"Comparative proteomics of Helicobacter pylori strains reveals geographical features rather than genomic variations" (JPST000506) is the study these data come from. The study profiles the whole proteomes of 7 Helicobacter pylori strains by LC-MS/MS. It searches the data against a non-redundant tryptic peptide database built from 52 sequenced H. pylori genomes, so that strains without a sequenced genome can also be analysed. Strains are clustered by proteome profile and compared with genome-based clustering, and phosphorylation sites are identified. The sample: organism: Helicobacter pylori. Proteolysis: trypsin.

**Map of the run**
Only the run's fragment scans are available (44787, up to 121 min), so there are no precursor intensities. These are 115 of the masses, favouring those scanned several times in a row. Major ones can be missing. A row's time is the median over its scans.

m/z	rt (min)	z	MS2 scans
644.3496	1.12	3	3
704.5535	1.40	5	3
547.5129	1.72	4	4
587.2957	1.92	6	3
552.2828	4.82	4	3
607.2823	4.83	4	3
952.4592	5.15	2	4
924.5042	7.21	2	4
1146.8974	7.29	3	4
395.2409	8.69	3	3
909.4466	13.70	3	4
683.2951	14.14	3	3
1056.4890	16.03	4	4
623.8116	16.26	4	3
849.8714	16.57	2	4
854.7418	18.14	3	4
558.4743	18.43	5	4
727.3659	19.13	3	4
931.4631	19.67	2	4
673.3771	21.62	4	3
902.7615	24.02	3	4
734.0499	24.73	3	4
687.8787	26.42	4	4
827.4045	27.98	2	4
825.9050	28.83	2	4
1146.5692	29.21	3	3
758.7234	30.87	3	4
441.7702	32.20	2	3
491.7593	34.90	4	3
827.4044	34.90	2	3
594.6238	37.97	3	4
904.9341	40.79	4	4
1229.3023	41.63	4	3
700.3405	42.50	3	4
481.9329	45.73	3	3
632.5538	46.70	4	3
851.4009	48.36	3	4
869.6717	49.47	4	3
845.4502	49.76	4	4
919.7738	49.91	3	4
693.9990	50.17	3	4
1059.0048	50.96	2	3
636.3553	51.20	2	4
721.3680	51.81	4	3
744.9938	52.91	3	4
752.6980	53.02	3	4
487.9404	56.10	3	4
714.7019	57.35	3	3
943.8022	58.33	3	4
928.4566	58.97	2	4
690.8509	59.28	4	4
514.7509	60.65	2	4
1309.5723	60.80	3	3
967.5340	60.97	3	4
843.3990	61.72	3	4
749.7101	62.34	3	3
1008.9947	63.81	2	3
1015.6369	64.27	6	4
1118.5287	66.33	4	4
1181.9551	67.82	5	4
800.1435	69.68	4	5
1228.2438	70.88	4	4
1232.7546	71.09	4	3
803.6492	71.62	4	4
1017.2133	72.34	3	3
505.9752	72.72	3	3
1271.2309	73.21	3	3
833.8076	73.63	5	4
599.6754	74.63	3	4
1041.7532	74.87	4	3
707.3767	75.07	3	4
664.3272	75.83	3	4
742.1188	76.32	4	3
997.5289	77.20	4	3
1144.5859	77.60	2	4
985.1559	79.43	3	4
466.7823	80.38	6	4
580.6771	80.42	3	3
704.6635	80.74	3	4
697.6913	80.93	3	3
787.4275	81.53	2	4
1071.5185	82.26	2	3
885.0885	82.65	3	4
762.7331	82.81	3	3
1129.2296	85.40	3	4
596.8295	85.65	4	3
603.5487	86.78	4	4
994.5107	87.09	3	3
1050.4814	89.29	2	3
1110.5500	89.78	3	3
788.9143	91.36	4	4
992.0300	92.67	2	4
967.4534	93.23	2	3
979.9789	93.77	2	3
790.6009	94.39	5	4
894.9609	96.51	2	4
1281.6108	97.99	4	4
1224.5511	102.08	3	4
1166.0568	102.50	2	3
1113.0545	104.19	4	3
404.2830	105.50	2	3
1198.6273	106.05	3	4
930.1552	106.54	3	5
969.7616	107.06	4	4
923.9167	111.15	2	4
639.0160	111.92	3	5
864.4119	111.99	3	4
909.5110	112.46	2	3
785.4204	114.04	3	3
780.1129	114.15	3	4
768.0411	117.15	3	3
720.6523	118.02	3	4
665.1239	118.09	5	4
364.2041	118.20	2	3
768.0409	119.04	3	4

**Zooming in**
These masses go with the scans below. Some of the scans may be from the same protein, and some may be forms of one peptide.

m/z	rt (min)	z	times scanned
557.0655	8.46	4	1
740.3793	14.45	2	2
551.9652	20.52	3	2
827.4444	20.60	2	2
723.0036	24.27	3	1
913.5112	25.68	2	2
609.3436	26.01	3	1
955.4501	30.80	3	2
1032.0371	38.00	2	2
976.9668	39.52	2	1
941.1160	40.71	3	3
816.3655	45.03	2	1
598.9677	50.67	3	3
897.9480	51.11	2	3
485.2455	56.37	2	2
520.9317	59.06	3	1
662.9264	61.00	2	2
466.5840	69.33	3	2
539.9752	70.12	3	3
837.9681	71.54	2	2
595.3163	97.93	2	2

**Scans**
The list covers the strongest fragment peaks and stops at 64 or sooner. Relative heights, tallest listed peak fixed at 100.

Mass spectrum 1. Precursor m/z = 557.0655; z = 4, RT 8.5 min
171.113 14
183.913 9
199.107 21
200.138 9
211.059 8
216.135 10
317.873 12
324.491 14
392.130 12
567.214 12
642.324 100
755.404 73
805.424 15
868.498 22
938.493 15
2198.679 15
Candidate: DRIQEIIVPTEDIIEVSKK [60%]
Peak labels:
171.113 → internal PT-CO
199.107 → internal PT
216.135 → internal SK
642.324 → b5
755.404 → b6
868.498 → b7

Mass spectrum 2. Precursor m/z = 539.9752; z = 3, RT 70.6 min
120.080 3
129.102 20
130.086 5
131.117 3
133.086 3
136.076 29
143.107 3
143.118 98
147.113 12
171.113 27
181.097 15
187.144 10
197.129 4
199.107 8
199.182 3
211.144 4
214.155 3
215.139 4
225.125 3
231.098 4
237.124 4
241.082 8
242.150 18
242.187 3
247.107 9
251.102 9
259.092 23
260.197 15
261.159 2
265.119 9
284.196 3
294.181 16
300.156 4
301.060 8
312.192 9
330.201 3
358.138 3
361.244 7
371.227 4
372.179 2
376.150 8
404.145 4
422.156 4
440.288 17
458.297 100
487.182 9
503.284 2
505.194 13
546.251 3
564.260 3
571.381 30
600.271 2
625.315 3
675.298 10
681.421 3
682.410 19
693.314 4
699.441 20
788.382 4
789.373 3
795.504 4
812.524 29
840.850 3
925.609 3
Candidate: GIEEYTILQIPTLK [99%]
Peak labels:
129.102 → y1-H2O
130.086 → y1-NH3
136.076 → imm(Y)
143.118 → a2
147.113 → y1
171.113 → b2
181.097 → internal PT-H2O
187.144 → internal TI-CO
197.129 → internal TI-H2O
199.107 → internal PT
211.144 → internal IP
214.155 → internal LQ-CO
215.139 → internal TI
231.098 → internal EE-CO
237.124 → internal YT-CO
241.082 → internal EE-H2O
242.150 → internal LQ
242.187 → y2-H2O
247.107 → internal YT-H2O
259.092 → internal EE
260.197 → y2
265.119 → internal YT
294.181 → internal IPT-H2O
300.156 → b3
312.192 → internal IPT
361.244 → y3
372.179 → internal IEE
404.145 → internal EEY-H2O
422.156 → internal EEY
440.288 → y4-H2O
458.297 → y4
571.381 → y5
675.298 → b6-H2O
682.410 → y6-NH3
693.314 → b6
699.441 → y6
788.382 → b7-H2O
789.373 → b7-H2O M+1
795.504 → y7-NH3
812.524 → y7
925.609 → y8

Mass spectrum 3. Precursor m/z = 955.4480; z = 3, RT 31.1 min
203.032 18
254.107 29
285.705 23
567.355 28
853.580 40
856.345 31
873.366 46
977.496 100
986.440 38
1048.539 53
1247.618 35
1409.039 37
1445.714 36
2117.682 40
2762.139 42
Candidate: ITDNAENDILEC[+57.0215]TQAQASLC[+57.0215]EEVIK [60%]
Peak labels:
856.345 → b8-NH3
873.366 → b8
977.496 → y8
986.440 → b9
1048.539 → y9
1247.618 → y11

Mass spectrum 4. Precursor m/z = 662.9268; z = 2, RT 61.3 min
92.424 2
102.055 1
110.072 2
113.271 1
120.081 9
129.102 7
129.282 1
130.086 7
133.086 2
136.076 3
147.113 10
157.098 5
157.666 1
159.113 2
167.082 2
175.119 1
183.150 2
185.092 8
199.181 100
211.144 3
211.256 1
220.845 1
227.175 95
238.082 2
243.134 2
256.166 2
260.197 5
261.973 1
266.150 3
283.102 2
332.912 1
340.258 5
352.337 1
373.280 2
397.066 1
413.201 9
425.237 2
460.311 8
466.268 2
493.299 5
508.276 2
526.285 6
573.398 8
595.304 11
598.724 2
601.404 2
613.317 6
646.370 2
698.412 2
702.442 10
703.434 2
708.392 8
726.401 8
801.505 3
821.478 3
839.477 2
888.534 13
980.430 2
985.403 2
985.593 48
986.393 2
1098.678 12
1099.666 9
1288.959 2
Candidate: IILPSVELSLIK [99%]
Peak labels:
102.055 → imm(E)
129.102 → y1-H2O
130.086 → y1-NH3
147.113 → y1
157.098 → internal PS-CO
167.082 → internal PS-H2O
183.150 → internal LP-CO
185.092 → internal PS
199.181 → a2
211.144 → internal LP
227.175 → b2
243.134 → internal EL
260.197 → y2
340.258 → b3
373.280 → y3
413.201 → internal PSVE
460.311 → y4
493.299 → y9++
526.285 → internal PSVEL
573.398 → y5
613.317 → internal PSVELS
702.442 → y6
703.434 → y6 M+1
801.505 → y7
888.534 → y8
985.593 → y9
1098.678 → y10
1099.666 → y10 M+1

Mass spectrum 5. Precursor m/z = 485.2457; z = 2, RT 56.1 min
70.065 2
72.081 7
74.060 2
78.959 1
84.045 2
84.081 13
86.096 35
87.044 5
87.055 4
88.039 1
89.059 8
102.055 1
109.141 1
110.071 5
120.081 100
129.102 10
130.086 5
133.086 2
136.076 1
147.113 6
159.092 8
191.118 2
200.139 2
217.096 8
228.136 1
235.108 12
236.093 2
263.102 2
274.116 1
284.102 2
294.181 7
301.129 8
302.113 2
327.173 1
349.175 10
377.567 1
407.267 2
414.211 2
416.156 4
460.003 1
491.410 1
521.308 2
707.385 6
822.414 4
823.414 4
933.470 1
Candidate: FDWNIFK [95%]
Peak labels:
84.081 → imm(K-NH3)
86.096 → imm(L/I)
87.055 → imm(N)
88.039 → imm(D)
120.081 → imm(F)
129.102 → y1-H2O
130.086 → y1-NH3
147.113 → y1
159.092 → imm(W)
200.139 → internal NI-CO
228.136 → internal NI
235.108 → a2
263.102 → b2
274.116 → internal DW-CO
294.181 → y2
301.129 → internal WN
302.113 → internal DW
407.267 → y3
414.211 → internal WNI
416.156 → internal DWN
521.308 → y4
707.385 → y5
822.414 → y6

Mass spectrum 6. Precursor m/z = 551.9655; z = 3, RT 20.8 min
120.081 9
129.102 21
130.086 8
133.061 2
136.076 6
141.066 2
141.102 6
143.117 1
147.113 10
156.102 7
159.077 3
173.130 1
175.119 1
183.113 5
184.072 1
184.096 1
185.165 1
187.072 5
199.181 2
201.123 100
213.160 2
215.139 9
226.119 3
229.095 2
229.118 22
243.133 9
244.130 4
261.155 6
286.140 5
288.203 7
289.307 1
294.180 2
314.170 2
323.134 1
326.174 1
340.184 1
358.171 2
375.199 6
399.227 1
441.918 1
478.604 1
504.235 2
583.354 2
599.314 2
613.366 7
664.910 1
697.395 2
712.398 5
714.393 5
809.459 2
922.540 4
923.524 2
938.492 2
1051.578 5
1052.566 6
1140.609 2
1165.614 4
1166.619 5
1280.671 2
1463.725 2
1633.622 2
Candidate: DILEALREPLENNK [90%]
Peak labels:
129.102 → y1-H2O
130.086 → y1-NH3
147.113 → y1
201.123 → a2
215.139 → internal LE-CO
229.095 → internal NN
229.118 → b2
243.133 → internal LE
244.130 → y2-NH3
261.155 → y2
314.170 → internal LEA
340.184 → internal EPL
358.171 → y3-NH3
375.199 → y3
504.235 → y4
599.314 → y5-H2O
1166.619 → y10-NH3

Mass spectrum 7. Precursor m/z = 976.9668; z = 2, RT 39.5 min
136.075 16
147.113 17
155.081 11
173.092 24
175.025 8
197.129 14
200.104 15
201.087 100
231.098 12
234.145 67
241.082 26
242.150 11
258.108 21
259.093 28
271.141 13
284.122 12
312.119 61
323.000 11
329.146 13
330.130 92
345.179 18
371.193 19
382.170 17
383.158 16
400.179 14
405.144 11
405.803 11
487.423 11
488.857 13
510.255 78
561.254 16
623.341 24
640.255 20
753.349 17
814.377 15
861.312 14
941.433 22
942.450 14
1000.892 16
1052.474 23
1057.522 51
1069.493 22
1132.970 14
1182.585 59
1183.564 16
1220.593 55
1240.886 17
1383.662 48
Candidate: EEAAQELLQC[+57.0215]SAIFESK [99%]
Peak labels:
147.113 → y1
173.092 → internal EA-CO
200.104 → internal AQ
201.087 → internal EA
231.098 → a2
234.145 → y2
241.082 → b2-H2O
242.150 → internal LQ
258.108 → internal QE
259.093 → b2
271.141 → internal AAQ
312.119 → b3-H2O
329.146 → internal AQE
330.130 → b3
345.179 → y3-H2O
371.193 → internal QEL
383.158 → b4-H2O
400.179 → internal EAAQ
510.255 → y4
623.341 → y5
640.255 → b6-H2O
753.349 → b7-H2O
941.433 → y8
942.450 → y8 M+1
1052.474 → y9-NH3
1069.493 → y9
1182.585 → y10

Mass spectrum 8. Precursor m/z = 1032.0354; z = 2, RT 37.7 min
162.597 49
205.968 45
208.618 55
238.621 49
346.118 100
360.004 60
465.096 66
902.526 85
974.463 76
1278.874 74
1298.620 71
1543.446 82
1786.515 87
Candidate: NAC[+57.0215]VIGGVFENPYPSVVLK [60%]
Peak labels:
346.118 → b3
902.526 → y8

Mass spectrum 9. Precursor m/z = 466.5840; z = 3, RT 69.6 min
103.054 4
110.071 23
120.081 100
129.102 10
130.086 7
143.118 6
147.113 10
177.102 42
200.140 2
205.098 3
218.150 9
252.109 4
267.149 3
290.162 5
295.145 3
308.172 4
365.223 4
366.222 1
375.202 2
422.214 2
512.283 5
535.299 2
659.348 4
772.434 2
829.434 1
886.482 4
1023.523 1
Candidate: GFGIHNLFFFAK [99%]
Peak labels:
110.071 → imm(H)
120.081 → imm(F)
129.102 → y1-H2O
130.086 → y1-NH3
147.113 → y1
177.102 → a2
200.140 → y2-H2O
205.098 → b2
218.150 → y2
252.109 → internal HN
267.149 → internal FF-CO
295.145 → internal FF
308.172 → internal GIH
365.223 → y3
366.222 → y3 M+1
375.202 → b4
422.214 → internal GIHN
512.283 → y4
659.348 → y5
772.434 → y6
886.482 → b8
1023.523 → y8

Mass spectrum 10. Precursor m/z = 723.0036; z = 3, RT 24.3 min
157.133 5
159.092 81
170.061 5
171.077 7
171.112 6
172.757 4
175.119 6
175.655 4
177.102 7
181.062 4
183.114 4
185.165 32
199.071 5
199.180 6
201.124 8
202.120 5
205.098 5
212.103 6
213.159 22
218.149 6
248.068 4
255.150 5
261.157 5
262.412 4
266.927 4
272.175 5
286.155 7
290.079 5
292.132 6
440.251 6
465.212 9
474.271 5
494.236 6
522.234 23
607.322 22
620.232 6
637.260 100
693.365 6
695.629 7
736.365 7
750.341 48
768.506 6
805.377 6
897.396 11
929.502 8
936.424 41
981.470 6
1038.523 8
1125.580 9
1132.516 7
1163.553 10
Candidate: VLATDMC[+57.0215]NVGAVWLN[+0.9840]GSC[+57.0215]AK [90%]
Peak labels:
159.092 → imm(W)
171.112 → internal AV
185.165 → a2
201.124 → y2-NH3
213.159 → b2
218.149 → y2
248.068 → internal SC[+57.0215]
286.155 → internal VW
465.212 → y4
522.234 → y5
620.232 → y6-NH3
637.260 → y6
750.341 → y7
936.424 → y8
1132.516 → b11
1163.553 → y11

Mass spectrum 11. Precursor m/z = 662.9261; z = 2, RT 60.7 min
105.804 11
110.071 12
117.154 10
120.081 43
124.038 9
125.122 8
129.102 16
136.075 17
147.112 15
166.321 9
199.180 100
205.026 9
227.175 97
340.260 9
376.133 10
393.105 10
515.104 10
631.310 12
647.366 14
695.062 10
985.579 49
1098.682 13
Same precursor as scan 4. Recurring here: that scan's b2, b3, y1, y9 and y10.
Candidate: IILPSVELSLIK [90%]
Peak labels:
129.102 → y1-H2O
147.112 → y1
199.180 → a2
227.175 → b2
340.260 → b3
985.579 → y9
1098.682 → y10

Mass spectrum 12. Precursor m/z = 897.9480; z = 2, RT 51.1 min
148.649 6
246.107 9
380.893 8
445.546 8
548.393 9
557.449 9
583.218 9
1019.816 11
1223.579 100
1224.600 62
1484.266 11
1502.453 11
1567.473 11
Candidate: SGTLNVPYIVGMGEAMR [60%]
Peak labels:
246.107 → b3
1223.579 → y11
1224.600 → y11 M+1

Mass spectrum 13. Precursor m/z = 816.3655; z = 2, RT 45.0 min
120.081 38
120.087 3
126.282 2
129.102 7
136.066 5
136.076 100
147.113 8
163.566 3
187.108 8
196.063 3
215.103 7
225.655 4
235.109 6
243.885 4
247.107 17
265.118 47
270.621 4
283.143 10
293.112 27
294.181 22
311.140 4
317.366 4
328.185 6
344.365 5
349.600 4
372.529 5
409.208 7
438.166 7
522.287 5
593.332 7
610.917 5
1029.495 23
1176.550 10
Candidate: EYYFSDAYALDFK [99%]
Peak labels:
120.081 → imm(F)
129.102 → y1-H2O
136.076 → imm(Y)
147.113 → y1
235.109 → internal FS
265.118 → a2
283.143 → internal YF-CO
293.112 → b2
294.181 → y2
311.140 → internal YF
409.208 → y3
438.166 → b3-H2O
522.287 → y4
593.332 → y5
1029.495 → y9
1176.550 → y10

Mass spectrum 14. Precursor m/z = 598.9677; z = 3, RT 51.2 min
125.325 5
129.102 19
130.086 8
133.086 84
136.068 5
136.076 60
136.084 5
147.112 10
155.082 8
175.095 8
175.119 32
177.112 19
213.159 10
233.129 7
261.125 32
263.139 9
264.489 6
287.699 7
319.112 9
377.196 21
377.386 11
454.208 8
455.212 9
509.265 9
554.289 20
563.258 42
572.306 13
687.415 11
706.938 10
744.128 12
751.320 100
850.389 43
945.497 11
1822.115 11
Candidate: SGTLNVPYIVGMGEAMR [90%]
Peak labels:
136.076 → imm(Y)
175.119 → y1
213.159 → internal IV
233.129 → internal PY-CO
261.125 → internal PY
377.196 → y3
554.289 → b6-H2O
563.258 → y5
572.306 → b6
751.320 → y7
850.389 → y8
945.497 → b9

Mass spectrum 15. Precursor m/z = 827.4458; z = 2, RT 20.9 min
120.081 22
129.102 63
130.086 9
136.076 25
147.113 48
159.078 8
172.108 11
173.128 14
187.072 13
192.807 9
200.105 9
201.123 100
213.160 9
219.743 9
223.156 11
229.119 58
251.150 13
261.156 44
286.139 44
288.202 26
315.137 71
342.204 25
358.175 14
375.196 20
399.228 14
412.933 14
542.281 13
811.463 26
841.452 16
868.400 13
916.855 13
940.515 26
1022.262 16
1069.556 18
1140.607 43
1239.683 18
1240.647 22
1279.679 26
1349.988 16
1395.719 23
Same neutral mass as scan 6, in a different charge state and at about the same time. Shared peaks include that scan's b2, y1, y2 and y3.
Candidate: DILEALREPLENNK [99%]
Peak labels:
129.102 → y1-H2O
130.086 → y1-NH3
147.113 → y1
201.123 → a2
229.119 → b2
261.156 → y2
342.204 → b3
358.175 → y3-NH3
375.196 → y3
399.228 → internal LRE
542.281 → b5
811.463 → b7
940.515 → b8
1279.679 → b11

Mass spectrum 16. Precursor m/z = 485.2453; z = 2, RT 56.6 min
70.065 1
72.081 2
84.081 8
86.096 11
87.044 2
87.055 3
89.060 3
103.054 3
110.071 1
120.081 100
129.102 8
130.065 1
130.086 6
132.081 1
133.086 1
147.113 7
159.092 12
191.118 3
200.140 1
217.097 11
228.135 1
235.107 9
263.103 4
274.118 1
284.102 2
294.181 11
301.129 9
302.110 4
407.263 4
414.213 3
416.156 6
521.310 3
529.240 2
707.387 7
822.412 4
The same precursor as scan 5. Shared peaks include scan 5's b2, y1, y2, y3, y4, y5 and y6.
Candidate: FDWNIFK [99%]
Peak labels:
84.081 → imm(K-NH3)
86.096 → imm(L/I)
87.055 → imm(N)
120.081 → imm(F)
129.102 → y1-H2O
130.086 → y1-NH3
147.113 → y1
159.092 → imm(W)
200.140 → internal NI-CO
228.135 → internal NI
235.107 → a2
263.103 → b2
274.118 → internal DW-CO
294.181 → y2
301.129 → internal WN
302.110 → internal DW
407.263 → y3
414.213 → internal WNI
416.156 → internal DWN
521.310 → y4
529.240 → internal DWNI
707.387 → y5
822.412 → y6

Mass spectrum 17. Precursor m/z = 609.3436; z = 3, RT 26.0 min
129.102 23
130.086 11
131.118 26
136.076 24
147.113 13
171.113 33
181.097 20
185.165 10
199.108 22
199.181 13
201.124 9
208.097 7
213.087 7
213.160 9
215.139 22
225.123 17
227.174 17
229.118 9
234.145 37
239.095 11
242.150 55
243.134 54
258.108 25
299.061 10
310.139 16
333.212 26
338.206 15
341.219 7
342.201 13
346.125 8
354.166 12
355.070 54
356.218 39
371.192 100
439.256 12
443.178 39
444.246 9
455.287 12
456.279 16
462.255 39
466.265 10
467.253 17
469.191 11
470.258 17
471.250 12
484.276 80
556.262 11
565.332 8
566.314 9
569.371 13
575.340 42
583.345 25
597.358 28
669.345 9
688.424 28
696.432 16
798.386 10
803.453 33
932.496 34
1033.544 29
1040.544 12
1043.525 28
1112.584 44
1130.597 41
Candidate: IQEIIVPTEDIIEVSK [99%]
Peak labels:
129.102 → y1-H2O
130.086 → y1-NH3
147.113 → y1
171.113 → internal PT-CO
181.097 → internal PT-H2O
185.165 → internal IV-CO
199.108 → internal PT
199.181 → internal II-CO
201.124 → internal DI-CO
213.160 → internal IV
215.139 → internal EI-CO
225.123 → b2-NH3
227.174 → internal II
229.118 → internal DI
234.145 → y2
242.150 → b2
243.134 → internal EI
258.108 → internal QE
333.212 → y3
338.206 → internal EII-H2O
342.201 → internal DII
346.125 → internal TED
354.166 → b3-NH3
356.218 → internal EII
371.192 → b3
443.178 → internal PTED
444.246 → y4-H2O
455.287 → internal EIIV
456.279 → a4
462.255 → y4
466.265 → b4-H2O
467.253 → b4-NH3
471.250 → internal EDII
484.276 → b4
556.262 → internal PTEDI
569.371 → a5
575.340 → y5
597.358 → b5
669.345 → internal PTEDII
688.424 → y6
696.432 → b6
803.453 → y7
932.496 → y8
1033.544 → y9
1112.584 → y10-H2O
1130.597 → y10

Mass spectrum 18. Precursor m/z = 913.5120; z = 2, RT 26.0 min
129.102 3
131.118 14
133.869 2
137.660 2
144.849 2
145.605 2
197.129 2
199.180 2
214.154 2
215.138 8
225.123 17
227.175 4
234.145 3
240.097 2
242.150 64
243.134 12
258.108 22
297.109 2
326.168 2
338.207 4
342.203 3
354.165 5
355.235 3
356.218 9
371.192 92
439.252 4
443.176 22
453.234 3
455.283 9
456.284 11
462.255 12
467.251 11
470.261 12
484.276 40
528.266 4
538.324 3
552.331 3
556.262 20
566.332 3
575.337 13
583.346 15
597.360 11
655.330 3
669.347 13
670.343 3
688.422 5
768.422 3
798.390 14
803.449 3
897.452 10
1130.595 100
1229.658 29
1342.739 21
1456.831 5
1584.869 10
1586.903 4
Same neutral mass as scan 17, in a different charge state and at about the same time. Recurring here: that scan's b4, b5, y2, y4, y5, y6, y7 and y10.
Candidate: IQEIIVPTEDIIEVSK [99%]
Peak labels:
129.102 → y1-H2O
197.129 → internal VP
199.180 → internal II-CO
214.154 → a2
215.138 → internal EI-CO
225.123 → b2-NH3
227.175 → internal II
234.145 → y2
240.097 → internal QE-H2O
242.150 → b2
243.134 → internal EI
258.108 → internal QE
338.207 → internal EII-H2O
342.203 → internal DII
354.165 → b3-NH3
356.218 → internal EII
371.192 → b3
443.176 → internal PTED
455.283 → internal EIIV
456.284 → a4
462.255 → y4
467.251 → b4-NH3
484.276 → b4
556.262 → internal PTEDI
575.337 → y5
597.360 → b5
669.347 → internal PTEDII
670.343 → internal PTEDII M+1
688.422 → y6
803.449 → y7
1130.595 → y10
1229.658 → y11
1342.739 → y12
1584.869 → y14

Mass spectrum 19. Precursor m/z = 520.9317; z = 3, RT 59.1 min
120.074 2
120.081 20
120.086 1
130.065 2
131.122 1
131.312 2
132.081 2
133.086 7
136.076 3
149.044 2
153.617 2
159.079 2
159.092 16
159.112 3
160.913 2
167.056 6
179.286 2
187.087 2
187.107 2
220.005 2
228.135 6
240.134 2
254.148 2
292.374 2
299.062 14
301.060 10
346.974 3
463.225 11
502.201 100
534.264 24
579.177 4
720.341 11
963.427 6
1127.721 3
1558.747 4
Candidate: GGLASVLNEWANSSR [90%]
Peak labels:
159.092 → imm(W)
228.135 → b3
463.225 → y4
534.264 → y5
720.341 → y6
963.427 → y8

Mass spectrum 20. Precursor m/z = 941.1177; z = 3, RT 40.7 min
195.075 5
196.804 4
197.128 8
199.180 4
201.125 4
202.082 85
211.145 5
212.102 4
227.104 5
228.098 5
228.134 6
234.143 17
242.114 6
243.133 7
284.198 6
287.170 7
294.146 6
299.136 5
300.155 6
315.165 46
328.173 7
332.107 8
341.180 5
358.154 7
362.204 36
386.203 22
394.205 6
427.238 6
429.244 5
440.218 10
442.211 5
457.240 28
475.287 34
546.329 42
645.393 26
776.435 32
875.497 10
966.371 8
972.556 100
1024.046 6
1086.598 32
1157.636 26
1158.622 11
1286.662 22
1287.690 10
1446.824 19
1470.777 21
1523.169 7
Candidate: SNIAASTGSAC[+57.0215]ASEDLEANPVMVAIGASK [99%]
Peak labels:
197.128 → internal PV
202.082 → b2
212.102 → internal NP
228.134 → internal NI
234.143 → y2
243.133 → internal LE
284.198 → internal VAI
287.170 → a3
315.165 → b3
328.173 → internal PVM
332.107 → internal SED
362.204 → y4
386.203 → b4
427.238 → internal PVMV
429.244 → a5
440.218 → b5-NH3
442.211 → internal NPVM
457.240 → b5
475.287 → y5
546.329 → y6
645.393 → y7
776.435 → y8
875.497 → y9
972.556 → y10
1086.598 → y11
1157.636 → y12
1158.622 → y12 M+1

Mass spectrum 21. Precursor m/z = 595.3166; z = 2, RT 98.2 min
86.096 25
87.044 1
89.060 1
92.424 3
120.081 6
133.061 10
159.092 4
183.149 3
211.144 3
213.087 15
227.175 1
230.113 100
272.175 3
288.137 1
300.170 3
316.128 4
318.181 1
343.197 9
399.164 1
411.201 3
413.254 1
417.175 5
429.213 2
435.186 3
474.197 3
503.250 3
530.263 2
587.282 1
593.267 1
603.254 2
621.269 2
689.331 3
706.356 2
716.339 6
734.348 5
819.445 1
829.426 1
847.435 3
Candidate: FGTEWIILPN [99%]
Peak labels:
86.096 → imm(L/I)
120.081 → imm(F)
133.061 → y1
159.092 → imm(W)
183.149 → internal LP-CO
211.144 → internal LP
213.087 → y2-NH3
227.175 → internal II
230.113 → y2
272.175 → internal WI-CO
288.137 → b3-H2O
300.170 → internal WI
316.128 → internal EW
343.197 → y3
411.201 → internal EWI-H2O
413.254 → internal WII
417.175 → b4-H2O
429.213 → internal EWI
435.186 → b4
474.197 → internal GTEW
530.263 → internal TEWI
593.267 → a5
603.254 → b5-H2O
621.269 → b5
706.356 → a6
716.339 → b6-H2O
734.348 → b6
819.445 → a7
829.426 → b7-H2O
847.435 → b7

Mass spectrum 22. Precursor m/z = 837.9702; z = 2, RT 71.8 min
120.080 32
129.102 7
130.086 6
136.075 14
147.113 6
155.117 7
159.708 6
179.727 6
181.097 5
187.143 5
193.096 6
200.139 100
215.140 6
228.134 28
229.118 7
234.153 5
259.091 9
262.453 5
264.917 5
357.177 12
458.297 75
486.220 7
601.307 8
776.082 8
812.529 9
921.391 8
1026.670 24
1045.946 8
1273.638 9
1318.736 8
Against scan 2, the neutral mass is about 57.02 Da heavier. Recurring here: scan 2's y1, y4 and y7. Moved by the same mass: scan 2's b2 to 228.134, b3 to 357.177.
Candidate: [+57.0215]-GIEEYTILQIPTLK [70%]
Peak labels:
129.102 → y1-H2O
130.086 → y1-NH3
136.075 → imm(Y)
147.113 → y1
187.143 → internal TI-CO
200.139 → a2
215.140 → internal TI
228.134 → b2
259.091 → internal EE
357.177 → b3
458.297 → y4
486.220 → b4
812.529 → y7

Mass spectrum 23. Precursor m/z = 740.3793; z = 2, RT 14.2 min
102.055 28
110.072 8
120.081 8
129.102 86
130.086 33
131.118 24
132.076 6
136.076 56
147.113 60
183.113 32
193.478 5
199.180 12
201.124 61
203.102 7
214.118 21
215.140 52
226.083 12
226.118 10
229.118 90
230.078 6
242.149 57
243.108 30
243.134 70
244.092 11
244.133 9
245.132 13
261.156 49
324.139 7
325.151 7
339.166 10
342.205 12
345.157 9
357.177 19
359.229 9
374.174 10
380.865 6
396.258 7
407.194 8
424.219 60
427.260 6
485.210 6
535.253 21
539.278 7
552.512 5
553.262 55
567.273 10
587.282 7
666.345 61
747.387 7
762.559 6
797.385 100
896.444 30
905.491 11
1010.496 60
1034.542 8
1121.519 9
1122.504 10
Candidate: LDLQNVMLEYNK [99%]
Peak labels:
102.055 → imm(E)
129.102 → y1-H2O
130.086 → y1-NH3
136.076 → imm(Y)
147.113 → y1
201.124 → a2
214.118 → internal NV
215.140 → internal LE-CO
229.118 → b2
242.149 → internal LQ
243.108 → internal QN
243.134 → internal LE
244.133 → internal LE M+1
245.132 → internal ML
261.156 → y2
342.205 → b3
345.157 → internal NVM
357.177 → internal DLQ
374.174 → internal MLE
407.194 → y3-NH3
424.219 → y3
535.253 → y4-H2O
553.262 → y4
567.273 → b5-NH3
666.345 → y5
797.385 → y6
1010.496 → y8

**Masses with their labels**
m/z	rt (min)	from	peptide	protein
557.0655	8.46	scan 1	DRIQEIIVPTEDIIEVSKK (uncertain)	nusG, if the peptide is right
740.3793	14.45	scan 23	LDLQNVMLEYNK	Restriction endonuclease subunit R (A0AB74KNU8)
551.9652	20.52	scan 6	DILEALREPLENNK	YifB family Mg chelatase-like AAA ATPase (A0A7K1P0C2)
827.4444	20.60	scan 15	DILEALREPLENNK	YifB family Mg chelatase-like AAA ATPase (A0A7K1P0C2)
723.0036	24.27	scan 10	VLATDMC[+57.0215]NVGAVWLN[+0.9840]GSC[+57.0215]AK	rqcP
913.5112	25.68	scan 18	IQEIIVPTEDIIEVSK	nusG
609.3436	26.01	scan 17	IQEIIVPTEDIIEVSK	nusG
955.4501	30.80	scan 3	ITDNAENDILEC[+57.0215]TQAQASLC[+57.0215]EEVIK (uncertain)	a variant or close relative of Lipid A biosynthesis lauroyl acyltransferase (A0ABD7CBL6), if the peptide is right
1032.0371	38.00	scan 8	NAC[+57.0215]VIGGVFENPYPSVVLK (uncertain)	Hydrogenase expression/formation protein HypE (A0AB73QR03), if the peptide is right
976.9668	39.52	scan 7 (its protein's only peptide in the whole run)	EEAAQELLQC[+57.0215]SAIFESK	Flagellar protein (A0A1A9HB88) (rests on one peptide)
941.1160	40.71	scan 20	SNIAASTGSAC[+57.0215]ASEDLEANPVMVAIGASK	nifS
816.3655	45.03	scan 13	EYYFSDAYALDFK	YifB family Mg chelatase-like AAA ATPase (A0A7K1P0C2)
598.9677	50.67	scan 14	SGTLNVPYIVGMGEAMR	nifS
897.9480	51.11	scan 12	SGTLNVPYIVGMGEAMR (uncertain)	nifS, if the peptide is right
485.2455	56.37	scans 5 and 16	FDWNIFK	Uncharacterized protein (A0A438ZJB2)
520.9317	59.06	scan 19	GGLASVLNEWANSSR	Hydrogenase expression/formation protein HypE (A0AB73QR03)
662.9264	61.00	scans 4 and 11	IILPSVELSLIK	Uncharacterized protein (A0AAE7DUD4)
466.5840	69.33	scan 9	GFGIHNLFFFAK	Uncharacterized protein (A0A438ZJB2)
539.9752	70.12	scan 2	GIEEYTILQIPTLK	rqcP
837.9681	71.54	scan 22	[+57.0215]-GIEEYTILQIPTLK (uncertain)	rqcP, if the peptide is right
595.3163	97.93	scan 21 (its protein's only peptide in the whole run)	FGTEWIILPN	5'-nucleotidase, lipoprotein e(P4) family (A0ABD7CDB6) (rests on one peptide)

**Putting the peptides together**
- Scans 2 and 10: 2 peptides of RQC P-site tRNA stabilizing factor (rqcP, Q9ZJJ0). These scans cover residues 17-36 and 54-67 of its 84 residues. Scan 22 may belong here too.
- Scans 5, 9 and 16: 2 peptides of Uncharacterized protein (EC574_04190, A0A438ZJB2). These scans cover residues 23-29 and 307-318 of its 416 residues.
- Scans 6, 13 and 15: 2 peptides of YifB family Mg chelatase-like AAA ATPase (F7218_04555, A0A7K1P0C2). These scans cover residues 190-202 and 320-333 of its 506 residues.
- Scans 14 and 20: 2 peptides of Cysteine desulfurase IscS (nifS, A0A2T6V6K8). These scans cover residues 239-255 and 318-346 of its 387 residues. Scan 12 may belong here too.